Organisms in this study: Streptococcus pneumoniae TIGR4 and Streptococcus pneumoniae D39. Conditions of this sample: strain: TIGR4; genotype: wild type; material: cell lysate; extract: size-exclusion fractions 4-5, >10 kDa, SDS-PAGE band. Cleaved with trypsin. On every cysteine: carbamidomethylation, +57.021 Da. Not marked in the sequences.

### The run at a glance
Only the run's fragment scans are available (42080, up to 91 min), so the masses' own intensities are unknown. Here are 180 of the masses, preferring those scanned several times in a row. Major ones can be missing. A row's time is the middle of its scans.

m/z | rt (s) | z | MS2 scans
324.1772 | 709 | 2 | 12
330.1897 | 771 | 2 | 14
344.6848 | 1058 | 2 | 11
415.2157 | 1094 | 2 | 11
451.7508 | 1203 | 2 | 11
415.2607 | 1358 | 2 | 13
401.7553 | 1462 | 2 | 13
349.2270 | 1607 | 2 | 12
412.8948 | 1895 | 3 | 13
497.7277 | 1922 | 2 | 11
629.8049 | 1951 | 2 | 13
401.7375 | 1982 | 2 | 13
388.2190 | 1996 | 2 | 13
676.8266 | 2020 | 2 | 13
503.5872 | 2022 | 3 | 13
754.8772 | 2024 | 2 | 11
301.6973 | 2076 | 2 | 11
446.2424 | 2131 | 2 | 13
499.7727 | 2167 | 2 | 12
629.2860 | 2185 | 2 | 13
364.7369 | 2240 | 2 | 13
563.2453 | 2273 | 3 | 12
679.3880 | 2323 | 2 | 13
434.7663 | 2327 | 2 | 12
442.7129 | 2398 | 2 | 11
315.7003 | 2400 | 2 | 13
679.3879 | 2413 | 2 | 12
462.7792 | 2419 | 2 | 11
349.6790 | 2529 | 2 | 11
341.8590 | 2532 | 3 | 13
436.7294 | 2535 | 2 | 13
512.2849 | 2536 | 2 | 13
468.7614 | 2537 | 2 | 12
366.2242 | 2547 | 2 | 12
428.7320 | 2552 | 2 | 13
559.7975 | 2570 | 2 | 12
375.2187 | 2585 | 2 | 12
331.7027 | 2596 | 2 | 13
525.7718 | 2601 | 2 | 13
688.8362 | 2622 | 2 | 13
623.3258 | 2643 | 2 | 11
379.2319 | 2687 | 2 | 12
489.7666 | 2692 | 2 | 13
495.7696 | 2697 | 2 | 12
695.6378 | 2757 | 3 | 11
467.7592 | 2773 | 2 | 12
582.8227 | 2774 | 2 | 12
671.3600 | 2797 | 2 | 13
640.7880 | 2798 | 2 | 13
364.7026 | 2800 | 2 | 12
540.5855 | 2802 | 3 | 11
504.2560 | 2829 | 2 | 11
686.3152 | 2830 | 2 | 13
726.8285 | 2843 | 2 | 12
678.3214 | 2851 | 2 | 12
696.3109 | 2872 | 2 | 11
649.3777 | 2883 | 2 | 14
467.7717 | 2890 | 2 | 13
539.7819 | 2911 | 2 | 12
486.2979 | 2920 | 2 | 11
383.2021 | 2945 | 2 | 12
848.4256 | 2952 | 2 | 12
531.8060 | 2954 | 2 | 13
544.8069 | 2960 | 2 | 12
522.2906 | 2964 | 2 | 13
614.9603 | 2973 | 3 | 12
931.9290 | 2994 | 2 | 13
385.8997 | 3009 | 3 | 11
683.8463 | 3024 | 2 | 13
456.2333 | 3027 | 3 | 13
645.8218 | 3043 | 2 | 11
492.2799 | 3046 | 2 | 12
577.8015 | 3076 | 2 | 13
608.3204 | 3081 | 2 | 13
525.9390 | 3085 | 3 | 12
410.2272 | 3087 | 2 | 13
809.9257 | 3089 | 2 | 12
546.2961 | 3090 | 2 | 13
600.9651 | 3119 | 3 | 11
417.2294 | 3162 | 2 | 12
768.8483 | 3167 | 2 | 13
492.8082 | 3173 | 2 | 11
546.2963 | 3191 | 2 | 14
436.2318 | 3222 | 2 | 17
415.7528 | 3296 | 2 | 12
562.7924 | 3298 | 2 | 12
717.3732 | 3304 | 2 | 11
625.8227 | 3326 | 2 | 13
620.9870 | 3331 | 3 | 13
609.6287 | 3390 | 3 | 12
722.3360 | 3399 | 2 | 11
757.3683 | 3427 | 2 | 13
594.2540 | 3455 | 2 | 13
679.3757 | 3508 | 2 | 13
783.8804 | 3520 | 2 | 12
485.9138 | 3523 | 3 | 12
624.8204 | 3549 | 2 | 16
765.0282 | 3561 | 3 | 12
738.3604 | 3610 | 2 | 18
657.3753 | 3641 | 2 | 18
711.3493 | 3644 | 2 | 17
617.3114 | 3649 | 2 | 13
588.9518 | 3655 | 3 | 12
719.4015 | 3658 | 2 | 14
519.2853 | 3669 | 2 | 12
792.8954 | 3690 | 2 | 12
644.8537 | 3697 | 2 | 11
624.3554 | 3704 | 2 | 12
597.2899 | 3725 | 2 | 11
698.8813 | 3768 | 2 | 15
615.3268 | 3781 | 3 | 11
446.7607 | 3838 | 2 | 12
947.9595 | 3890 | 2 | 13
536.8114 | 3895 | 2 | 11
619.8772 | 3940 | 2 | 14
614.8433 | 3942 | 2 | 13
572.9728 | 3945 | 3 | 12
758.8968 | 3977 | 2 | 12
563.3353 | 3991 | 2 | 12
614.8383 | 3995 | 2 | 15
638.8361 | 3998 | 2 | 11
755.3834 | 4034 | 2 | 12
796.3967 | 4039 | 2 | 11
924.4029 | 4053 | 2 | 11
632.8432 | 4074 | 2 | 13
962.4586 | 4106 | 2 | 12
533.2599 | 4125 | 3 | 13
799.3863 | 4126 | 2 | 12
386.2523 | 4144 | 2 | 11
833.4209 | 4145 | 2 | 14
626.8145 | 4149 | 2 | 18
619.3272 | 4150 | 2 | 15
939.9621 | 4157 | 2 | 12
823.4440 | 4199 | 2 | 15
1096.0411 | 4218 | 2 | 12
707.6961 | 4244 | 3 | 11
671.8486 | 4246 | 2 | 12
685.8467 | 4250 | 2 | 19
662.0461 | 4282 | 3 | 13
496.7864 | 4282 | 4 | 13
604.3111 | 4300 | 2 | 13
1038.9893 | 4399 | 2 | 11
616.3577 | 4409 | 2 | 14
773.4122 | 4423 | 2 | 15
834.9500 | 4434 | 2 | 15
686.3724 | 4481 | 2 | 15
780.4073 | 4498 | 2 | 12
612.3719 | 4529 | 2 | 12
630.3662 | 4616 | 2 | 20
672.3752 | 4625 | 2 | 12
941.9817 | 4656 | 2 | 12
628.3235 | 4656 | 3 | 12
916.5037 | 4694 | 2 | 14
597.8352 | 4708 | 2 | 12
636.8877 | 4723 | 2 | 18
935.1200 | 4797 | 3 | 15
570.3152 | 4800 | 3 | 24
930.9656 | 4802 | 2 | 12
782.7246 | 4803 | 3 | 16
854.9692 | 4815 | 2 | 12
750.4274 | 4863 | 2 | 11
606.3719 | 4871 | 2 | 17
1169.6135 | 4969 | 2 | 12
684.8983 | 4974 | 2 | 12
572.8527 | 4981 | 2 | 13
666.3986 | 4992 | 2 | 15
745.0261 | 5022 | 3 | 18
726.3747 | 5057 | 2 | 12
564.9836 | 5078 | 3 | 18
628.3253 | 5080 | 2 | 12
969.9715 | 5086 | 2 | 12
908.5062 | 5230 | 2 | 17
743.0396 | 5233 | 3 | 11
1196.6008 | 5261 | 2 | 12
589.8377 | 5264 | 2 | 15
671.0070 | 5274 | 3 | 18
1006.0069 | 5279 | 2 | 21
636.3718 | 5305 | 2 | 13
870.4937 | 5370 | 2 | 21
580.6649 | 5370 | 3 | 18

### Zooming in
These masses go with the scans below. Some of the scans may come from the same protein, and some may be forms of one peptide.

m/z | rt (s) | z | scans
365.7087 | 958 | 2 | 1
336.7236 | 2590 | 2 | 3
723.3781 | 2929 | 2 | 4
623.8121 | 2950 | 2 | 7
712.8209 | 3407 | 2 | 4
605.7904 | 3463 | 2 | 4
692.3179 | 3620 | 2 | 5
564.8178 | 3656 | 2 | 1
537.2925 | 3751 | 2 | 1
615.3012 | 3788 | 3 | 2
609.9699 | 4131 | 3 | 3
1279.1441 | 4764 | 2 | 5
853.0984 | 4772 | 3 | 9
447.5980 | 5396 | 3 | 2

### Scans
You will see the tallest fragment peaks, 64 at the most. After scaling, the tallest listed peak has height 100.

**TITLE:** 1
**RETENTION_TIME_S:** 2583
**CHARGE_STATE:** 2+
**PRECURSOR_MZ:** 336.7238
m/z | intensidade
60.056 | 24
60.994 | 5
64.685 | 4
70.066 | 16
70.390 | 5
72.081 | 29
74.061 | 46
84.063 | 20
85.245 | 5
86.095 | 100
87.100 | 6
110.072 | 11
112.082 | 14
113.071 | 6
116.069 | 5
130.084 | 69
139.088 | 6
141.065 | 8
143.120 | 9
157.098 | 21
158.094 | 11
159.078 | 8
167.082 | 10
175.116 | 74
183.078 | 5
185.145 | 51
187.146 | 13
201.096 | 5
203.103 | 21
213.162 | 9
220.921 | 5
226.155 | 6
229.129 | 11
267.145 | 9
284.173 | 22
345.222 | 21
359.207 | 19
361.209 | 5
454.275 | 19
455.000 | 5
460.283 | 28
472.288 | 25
Ions assigned: none
Ranked matches: no confident match

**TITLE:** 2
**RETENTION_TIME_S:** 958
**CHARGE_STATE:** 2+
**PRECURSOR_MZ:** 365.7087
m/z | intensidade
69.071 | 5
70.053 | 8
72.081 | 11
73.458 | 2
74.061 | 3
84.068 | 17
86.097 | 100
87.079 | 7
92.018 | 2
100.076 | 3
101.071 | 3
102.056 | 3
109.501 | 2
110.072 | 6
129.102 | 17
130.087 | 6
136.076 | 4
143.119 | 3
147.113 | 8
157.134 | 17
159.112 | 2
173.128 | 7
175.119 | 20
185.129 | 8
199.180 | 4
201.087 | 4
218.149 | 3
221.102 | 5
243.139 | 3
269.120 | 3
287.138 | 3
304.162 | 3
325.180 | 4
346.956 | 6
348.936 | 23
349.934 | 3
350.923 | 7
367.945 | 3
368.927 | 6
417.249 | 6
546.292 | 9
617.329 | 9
Ions assigned:
mz,ion
86.097,L/I immonium
157.134,a2+
129.102,y1-H2O+
546.292,y5+
617.329,y6+
147.113,y1+
185.129,b2+
130.087,y1-NH3+
417.249,y4+
201.087,int. AE
102.056,E immonium
218.149,y2+
101.071,Q immonium
Ranked matches:
- LAEAQAK 0.99
Protein: Surface protein A (lytB_1, A0A4J1V4Y8)

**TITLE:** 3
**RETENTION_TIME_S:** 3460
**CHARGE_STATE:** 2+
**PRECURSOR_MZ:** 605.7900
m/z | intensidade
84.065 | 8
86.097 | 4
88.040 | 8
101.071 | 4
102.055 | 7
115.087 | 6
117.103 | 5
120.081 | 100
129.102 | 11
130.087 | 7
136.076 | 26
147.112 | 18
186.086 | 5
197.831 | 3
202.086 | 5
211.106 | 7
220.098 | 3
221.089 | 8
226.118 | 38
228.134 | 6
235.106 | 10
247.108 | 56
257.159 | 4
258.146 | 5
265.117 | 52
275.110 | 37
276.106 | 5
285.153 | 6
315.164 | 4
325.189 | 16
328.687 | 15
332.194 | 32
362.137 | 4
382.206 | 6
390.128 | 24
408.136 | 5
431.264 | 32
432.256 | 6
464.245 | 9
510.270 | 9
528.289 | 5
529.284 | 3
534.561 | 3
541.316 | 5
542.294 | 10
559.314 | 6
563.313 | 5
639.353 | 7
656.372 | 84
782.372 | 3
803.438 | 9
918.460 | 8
Ions assigned:
mz,ion
120.081,F immonium
656.372,y6+
265.117,a2+
226.118,int. PQ
431.264,y4+
332.194,y3+
136.076,Y immonium
390.128,b3-H2O+
147.112,y1+
328.687,y6++
129.102,y1-H2O+
542.294,y5-NH3+
803.438,y7+
918.460,y8+
88.040,D immonium
130.087,y1-NH3+
102.055,a1+
639.353,y6-NH3+
559.314,y5+
228.134,int. QV
382.206,int. PQVG
285.153,int. QVG
408.136,b3+
186.086,int. GQ
258.146,y2-NH3+
315.164,y3-NH3+
101.071,Q immonium
257.159,y2-H2O+
Ranked matches:
- EYDFPQVGQK 0.99
Protein: Saccharopine dehydrogenase (lys1, A0A0H2ZP94)

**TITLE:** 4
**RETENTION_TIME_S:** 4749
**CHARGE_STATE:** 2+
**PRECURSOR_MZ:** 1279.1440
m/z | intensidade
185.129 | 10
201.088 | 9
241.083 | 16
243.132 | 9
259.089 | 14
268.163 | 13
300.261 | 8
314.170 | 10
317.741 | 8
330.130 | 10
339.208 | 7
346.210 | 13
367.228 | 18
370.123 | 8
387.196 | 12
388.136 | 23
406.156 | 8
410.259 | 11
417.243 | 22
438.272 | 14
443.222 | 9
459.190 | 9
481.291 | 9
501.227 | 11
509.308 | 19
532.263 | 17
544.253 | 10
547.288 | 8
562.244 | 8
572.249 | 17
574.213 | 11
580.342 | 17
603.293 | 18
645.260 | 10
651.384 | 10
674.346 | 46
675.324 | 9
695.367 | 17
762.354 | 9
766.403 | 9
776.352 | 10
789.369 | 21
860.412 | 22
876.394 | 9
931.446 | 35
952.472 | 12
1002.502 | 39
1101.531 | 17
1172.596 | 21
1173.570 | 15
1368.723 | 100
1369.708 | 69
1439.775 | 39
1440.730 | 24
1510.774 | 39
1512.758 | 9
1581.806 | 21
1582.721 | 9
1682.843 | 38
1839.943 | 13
Ions assigned:
mz,ion
1368.723,y16+
674.346,y8+
1510.774,y18+
1439.775,y17+
1002.502,y12+
1682.843,y20+
931.446,y11+
388.136,int. EEE
860.412,y10+
417.243,y5+
1172.596,y14+
1581.806,y19+
789.369,y9+
509.308,int. PVAVAA
572.249,b5+
532.263,y6+
438.272,int. PVAVA
346.210,y4+
268.163,int. APV
185.129,b2+
776.352,b7+
314.170,b3+
443.222,b4+
243.132,int. IE
370.123,int. EEE-H2O
Ranked matches:
- AIEEEFGVTAAAPVAVAAADAADAGAAK 0.99
Protein: Large ribosomal subunit protein bL12 (rplL, Q04JZ4)

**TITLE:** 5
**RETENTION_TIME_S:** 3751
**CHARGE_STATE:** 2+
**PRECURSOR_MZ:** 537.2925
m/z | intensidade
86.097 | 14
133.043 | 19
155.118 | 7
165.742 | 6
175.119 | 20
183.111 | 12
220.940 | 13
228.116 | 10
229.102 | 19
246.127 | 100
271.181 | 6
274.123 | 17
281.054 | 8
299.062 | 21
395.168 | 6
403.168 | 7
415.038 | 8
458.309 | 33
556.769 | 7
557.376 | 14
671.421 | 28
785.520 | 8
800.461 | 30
Ions assigned:
mz,ion
246.127,a2+
458.309,y4+
800.461,y7+
671.421,y6+
175.119,y1+
133.043,a1+
274.123,b2+
557.376,y5+
86.097,L/I immonium
403.168,b3+
271.181,y2-NH3+
Ranked matches:
- CLENVGLLR 0.99
Protein: Saccharopine dehydrogenase (lys1, A0A0H2ZP94)

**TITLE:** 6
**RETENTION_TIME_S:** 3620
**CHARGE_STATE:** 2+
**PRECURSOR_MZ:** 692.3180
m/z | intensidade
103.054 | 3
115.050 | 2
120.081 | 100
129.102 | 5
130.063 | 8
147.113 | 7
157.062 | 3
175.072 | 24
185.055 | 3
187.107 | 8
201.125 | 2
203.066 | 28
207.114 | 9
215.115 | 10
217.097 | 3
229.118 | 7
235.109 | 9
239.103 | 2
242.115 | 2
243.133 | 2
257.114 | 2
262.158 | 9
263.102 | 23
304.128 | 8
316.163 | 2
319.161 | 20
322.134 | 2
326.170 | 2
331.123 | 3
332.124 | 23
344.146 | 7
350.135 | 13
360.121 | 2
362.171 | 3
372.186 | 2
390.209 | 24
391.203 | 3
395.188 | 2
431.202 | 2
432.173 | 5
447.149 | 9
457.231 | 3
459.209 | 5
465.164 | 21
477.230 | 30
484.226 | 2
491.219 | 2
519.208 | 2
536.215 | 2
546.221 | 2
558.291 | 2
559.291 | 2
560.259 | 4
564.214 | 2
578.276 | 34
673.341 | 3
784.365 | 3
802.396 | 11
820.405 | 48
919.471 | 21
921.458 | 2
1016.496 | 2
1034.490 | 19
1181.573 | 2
Ions assigned:
mz,ion
120.081,F immonium
820.405,y8+
578.276,y6+
477.230,y5+
203.066,b2+
175.072,a2+
332.124,b3-H2O+
263.102,int. FD
919.471,y9+
465.164,b4+
319.161,y3+
1034.490,y10+
350.135,b3+
802.396,y8-H2O+
235.109,int. SF
207.114,int. SF-CO
447.149,b4-H2O+
229.118,int. VE
147.113,y1+
344.146,int. DVE
129.102,y1-H2O+
560.259,y6-H2O+
217.097,int. SF-H2O
362.171,int. FDV
457.231,int. DVEL
331.123,int. SAGD
185.055,b2-H2O+
546.221,b5-H2O+
201.125,int. VE-CO
1181.573,y11+
243.133,int. EL
372.186,y4-H2O+
1016.496,y10-H2O+
Ranked matches:
- DSFDVELTSAGDK 0.99
Protein: Large ribosomal subunit protein bL12 (rplL, Q04JZ4)

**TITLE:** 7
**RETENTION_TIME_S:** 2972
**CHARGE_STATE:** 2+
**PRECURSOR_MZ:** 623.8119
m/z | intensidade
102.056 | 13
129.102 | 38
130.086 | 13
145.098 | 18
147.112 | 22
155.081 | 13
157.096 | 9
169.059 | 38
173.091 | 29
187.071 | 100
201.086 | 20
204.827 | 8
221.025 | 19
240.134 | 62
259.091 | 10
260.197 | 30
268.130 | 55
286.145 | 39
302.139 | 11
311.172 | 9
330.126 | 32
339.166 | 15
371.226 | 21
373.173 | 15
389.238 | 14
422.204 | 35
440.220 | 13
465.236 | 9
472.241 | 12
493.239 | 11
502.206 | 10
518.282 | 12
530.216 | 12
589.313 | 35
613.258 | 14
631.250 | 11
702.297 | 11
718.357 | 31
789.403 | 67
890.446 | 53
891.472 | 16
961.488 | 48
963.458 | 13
Ions assigned:
mz,ion
187.071,b2+
789.403,y7+
268.130,b3-H2O+
890.446,y8+
961.488,y9+
286.145,b3+
169.059,b2-H2O+
129.102,y1-H2O+
589.313,y5+
718.357,y6+
260.197,y2+
173.091,int. AT
147.112,y1+
371.226,y3-H2O+
201.086,int. AE
145.098,int. AT-CO
339.166,b4-H2O+
373.173,int. ATAE
389.238,y3+
130.086,y1-NH3+
102.056,a1+
440.220,b5-H2O+
155.081,int. AT-H2O
472.241,y9-H2O++
518.282,y4+
259.091,int. EE
157.096,int. GV
Ranked matches:
- EGVATAEAEEIK 0.99
Protein: Large ribosomal subunit protein bL12 (rplL, Q04JZ4)

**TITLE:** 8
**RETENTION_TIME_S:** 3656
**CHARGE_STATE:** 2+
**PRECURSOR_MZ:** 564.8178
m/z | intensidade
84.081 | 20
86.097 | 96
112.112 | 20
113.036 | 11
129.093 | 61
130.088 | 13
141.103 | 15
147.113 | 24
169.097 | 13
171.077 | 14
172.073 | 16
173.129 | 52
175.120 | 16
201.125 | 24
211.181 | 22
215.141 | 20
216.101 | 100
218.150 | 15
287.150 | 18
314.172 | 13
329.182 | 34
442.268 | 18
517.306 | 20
Ions assigned: none
Ranked matches: no reliable match

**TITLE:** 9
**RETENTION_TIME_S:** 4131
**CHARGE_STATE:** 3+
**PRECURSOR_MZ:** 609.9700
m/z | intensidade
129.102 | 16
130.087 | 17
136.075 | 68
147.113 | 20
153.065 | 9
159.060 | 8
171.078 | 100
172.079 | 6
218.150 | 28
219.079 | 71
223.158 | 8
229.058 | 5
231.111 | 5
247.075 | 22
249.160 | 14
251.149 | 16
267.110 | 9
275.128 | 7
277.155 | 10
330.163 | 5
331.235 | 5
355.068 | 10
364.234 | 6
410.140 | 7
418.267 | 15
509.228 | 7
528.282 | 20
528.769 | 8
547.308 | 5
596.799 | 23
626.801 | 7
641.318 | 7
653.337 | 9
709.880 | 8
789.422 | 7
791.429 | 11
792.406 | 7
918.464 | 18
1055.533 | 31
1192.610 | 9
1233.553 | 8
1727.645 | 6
Ions assigned:
mz,ion
219.079,a2+
136.075,Y immonium
1055.533,y9+
218.150,y2+
596.799,y10++
247.075,b2+
528.282,y9++
147.113,y1+
918.464,y8+
130.087,y1-NH3+
251.149,int. LH
129.102,y1-H2O+
418.267,y4+
249.160,int. YL-CO
791.429,y13++
277.155,int. YL
1192.610,y10+
653.337,y11++
267.110,int. HE
223.158,int. LH-CO
709.880,y12++
410.140,b3+
789.422,y7+
364.234,int. LLH
331.235,y3+
547.308,y5+
330.163,int. IES
Ranked matches:
- DMYLLHHEEIESLAK 0.99
Protein: Saccharopine dehydrogenase (lys1, A0A0H2ZP94)

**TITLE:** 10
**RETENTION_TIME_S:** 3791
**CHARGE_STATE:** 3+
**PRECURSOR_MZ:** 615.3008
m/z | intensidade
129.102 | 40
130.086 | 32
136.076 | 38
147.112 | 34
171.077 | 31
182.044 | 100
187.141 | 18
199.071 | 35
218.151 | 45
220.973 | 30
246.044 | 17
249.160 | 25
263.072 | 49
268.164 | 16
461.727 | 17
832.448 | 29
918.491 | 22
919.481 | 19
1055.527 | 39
Against scan 9, this peptide measures about 15.99 Da heavier. Recurring here: that scan's y1+, y2+ and y9+. Shifted by that mass: that scan's b2+ to 263.072.
Ions assigned:
mz,ion
263.072,b2+
218.151,y2+
129.102,y1-H2O+
1055.527,y9+
136.076,Y immonium
199.071,b2-CH4SO+
147.112,y1+
130.086,y1-NH3+
918.491,y8+
Ranked matches:
- DM(ox)YLLHHEEIESLAK 0.90
Protein: Saccharopine dehydrogenase (lys1, A0A0H2ZP94)

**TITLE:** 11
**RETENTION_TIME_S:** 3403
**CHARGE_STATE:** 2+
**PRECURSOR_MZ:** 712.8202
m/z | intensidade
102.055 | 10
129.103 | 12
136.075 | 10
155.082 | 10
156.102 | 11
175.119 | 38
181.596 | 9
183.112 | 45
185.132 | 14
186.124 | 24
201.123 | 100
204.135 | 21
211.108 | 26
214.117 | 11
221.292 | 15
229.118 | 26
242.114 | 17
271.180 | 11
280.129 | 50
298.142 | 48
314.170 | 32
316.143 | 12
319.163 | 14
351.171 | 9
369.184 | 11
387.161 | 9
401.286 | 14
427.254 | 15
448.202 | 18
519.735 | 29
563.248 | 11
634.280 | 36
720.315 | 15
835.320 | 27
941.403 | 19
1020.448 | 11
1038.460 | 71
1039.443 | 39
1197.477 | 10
Ions assigned:
mz,ion
201.123,a2+
1038.460,y9+
298.142,b3-H2O+
634.280,y5+
519.735,y9++
229.118,b2+
211.108,b2-H2O+
186.124,y2-H2O+
204.135,y2+
941.403,y8+
448.202,y4+
242.114,int. PGS
319.163,y3+
129.103,y1-H2O+
1020.448,y9-H2O+
155.082,int. PG
136.075,Y immonium
102.055,a1+
Ranked matches:
- EVSAPGSYWEDGK 0.99
Protein: Saccharopine dehydrogenase (lys1, A0A0H2ZP94)

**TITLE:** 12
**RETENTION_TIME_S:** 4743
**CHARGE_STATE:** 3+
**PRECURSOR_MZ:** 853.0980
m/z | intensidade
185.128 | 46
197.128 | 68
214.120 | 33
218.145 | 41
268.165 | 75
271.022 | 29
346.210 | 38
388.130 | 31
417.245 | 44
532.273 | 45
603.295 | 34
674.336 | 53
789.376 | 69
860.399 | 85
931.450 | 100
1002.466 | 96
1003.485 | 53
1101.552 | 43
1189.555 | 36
Same neutral mass as scan 4, at another charge and at about the same time. The peaks in common include that scan's b2+, y4+, y5+, y6+, y8+, y9+, y10+ and y11+.
Ions assigned:
mz,ion
931.450,y11+
1002.466,y12+
860.399,y10+
268.165,int. APV
789.376,y9+
197.128,int. PV
674.336,y8+
185.128,b2+
532.273,y6+
417.245,y5+
1101.552,y13+
346.210,y4+
1189.555,b12+
214.120,int. AAA
Ranked matches:
- AIEEEFGVTAAAPVAVAAADAADAGAAK 0.90
Protein: Large ribosomal subunit protein bL12 (rplL, Q04JZ4)

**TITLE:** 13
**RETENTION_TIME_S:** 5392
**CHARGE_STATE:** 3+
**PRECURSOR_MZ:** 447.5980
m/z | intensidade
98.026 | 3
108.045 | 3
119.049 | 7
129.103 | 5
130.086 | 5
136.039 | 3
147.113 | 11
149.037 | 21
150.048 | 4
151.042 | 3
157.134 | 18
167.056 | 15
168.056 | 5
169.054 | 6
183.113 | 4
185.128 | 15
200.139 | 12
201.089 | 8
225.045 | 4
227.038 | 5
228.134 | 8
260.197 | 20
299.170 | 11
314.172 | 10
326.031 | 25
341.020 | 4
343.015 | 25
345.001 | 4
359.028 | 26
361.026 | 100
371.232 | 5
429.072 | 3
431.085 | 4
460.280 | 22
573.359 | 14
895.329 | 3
Ions assigned:
mz,ion
460.280,y4+
260.197,y2+
157.134,a2+
185.128,b2+
573.359,y5+
147.113,y1+
299.170,b3+
314.172,int. IAE
129.103,y1-H2O+
371.232,y3-H2O+
130.086,y1-NH3+
Ranked matches:
- ALNIENIIAEIK 0.99
Protein: Large ribosomal subunit protein bL12 (rplL, Q04JZ4)

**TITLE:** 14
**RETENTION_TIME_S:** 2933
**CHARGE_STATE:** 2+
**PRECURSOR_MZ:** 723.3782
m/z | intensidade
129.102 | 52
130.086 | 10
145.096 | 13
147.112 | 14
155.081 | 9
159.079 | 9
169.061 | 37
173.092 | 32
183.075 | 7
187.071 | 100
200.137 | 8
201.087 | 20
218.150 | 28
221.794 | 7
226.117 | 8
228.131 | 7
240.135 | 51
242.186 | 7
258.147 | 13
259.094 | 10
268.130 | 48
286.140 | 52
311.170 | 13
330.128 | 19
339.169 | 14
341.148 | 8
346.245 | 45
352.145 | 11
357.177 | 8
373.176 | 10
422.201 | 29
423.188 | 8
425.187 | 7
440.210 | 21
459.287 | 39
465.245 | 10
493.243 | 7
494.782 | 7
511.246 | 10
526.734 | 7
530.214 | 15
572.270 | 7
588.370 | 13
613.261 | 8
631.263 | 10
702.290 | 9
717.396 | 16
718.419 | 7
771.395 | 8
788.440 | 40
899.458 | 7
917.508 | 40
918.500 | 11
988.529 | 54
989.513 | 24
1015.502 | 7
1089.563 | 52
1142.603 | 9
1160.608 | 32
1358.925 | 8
Against scan 7, the neutral mass is about 199.13 Da heavier. The peaks in common include that scan's b2+, b3+ and y1+. Shifted by that mass: that scan's y3+ to 588.370 (y5+ here), y5+ to 788.440 (y7+ here), y7+ to 988.529 (y9+ here), y8+ to 1089.563 (y10+ here), y9+ to 1160.608 (y11+ here).
Ions assigned:
mz,ion
187.071,b2+
988.529,y9+
286.140,b3+
129.102,y1-H2O+
1089.563,y10+
268.130,b3-H2O+
346.245,y3+
788.440,y7+
169.061,b2-H2O+
173.092,int. AT
1160.608,y11+
218.150,y2+
440.210,b5-H2O+
201.087,int. AE
330.128,int. EAE
339.169,b4-H2O+
147.112,y1+
588.370,y5+
145.096,int. AT-CO
258.147,a3+
259.094,int. EE
130.086,y1-NH3+
511.246,b6-H2O+
155.081,int. AT-H2O
1142.603,y11-H2O+
159.079,a2+
200.137,y2-H2O+
357.177,b4+
183.075,int. AE-H2O
242.186,int. IK
Ranked matches:
- EGVATAEAEEIKAK 0.99
Protein: Large ribosomal subunit protein bL12 (rplL, Q04JZ4)

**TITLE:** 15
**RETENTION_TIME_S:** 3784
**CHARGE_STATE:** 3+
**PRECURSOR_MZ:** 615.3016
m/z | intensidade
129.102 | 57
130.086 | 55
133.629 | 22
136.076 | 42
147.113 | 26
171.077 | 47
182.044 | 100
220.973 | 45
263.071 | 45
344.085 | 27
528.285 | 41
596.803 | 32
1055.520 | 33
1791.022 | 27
Same precursor as scan 10 and at about the same time. Recurring here: scan 10's b2+, y1+ and y9+.
Ions assigned:
mz,ion
129.102,y1-H2O+
130.086,y1-NH3+
263.071,b2+
136.076,Y immonium
1055.520,y9+
596.803,y10++
147.113,y1+
Ranked matches:
- DM(ox)YLLHHEEIESLAK 0.90
Protein: Saccharopine dehydrogenase (lys1, A0A0H2ZP94)

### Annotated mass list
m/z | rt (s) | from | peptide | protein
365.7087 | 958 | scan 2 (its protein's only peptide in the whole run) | LAEAQAK | Surface protein A (A0A4J1V4Y8) (rests on one peptide)
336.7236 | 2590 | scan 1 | not assigned | -
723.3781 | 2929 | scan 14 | EGVATAEAEEIKAK | rplL
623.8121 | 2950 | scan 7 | EGVATAEAEEIK | rplL
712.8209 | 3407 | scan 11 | EVSAPGSYWEDGK | lys1
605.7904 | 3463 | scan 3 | EYDFPQVGQK | lys1
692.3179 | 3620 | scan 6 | DSFDVELTSAGDK | rplL
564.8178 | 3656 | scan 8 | not assigned | -
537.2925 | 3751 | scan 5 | CLENVGLLR | lys1
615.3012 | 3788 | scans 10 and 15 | DM(ox)YLLHHEEIESLAK | lys1
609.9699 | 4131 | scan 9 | DMYLLHHEEIESLAK | lys1
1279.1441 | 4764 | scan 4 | AIEEEFGVTAAAPVAVAAADAADAGAAK | rplL
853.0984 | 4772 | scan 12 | AIEEEFGVTAAAPVAVAAADAADAGAAK | rplL
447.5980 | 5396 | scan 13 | ALNIENIIAEIK | rplL

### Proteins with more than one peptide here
- Scans 3, 5, 9, 10, 11 and 15: 4 peptides of Saccharopine dehydrogenase (lys1, A0A0H2ZP94). These scans cover residues 210-222, 234-258 and 282-290 of its 419 residues.
- Scans 4, 6, 7, 12, 13 and 14: 5 peptides of Large ribosomal subunit protein bL12 (rplL, Q04JZ4). These scans cover residues 2-13, 26-66 and 98-111 of its 122 residues.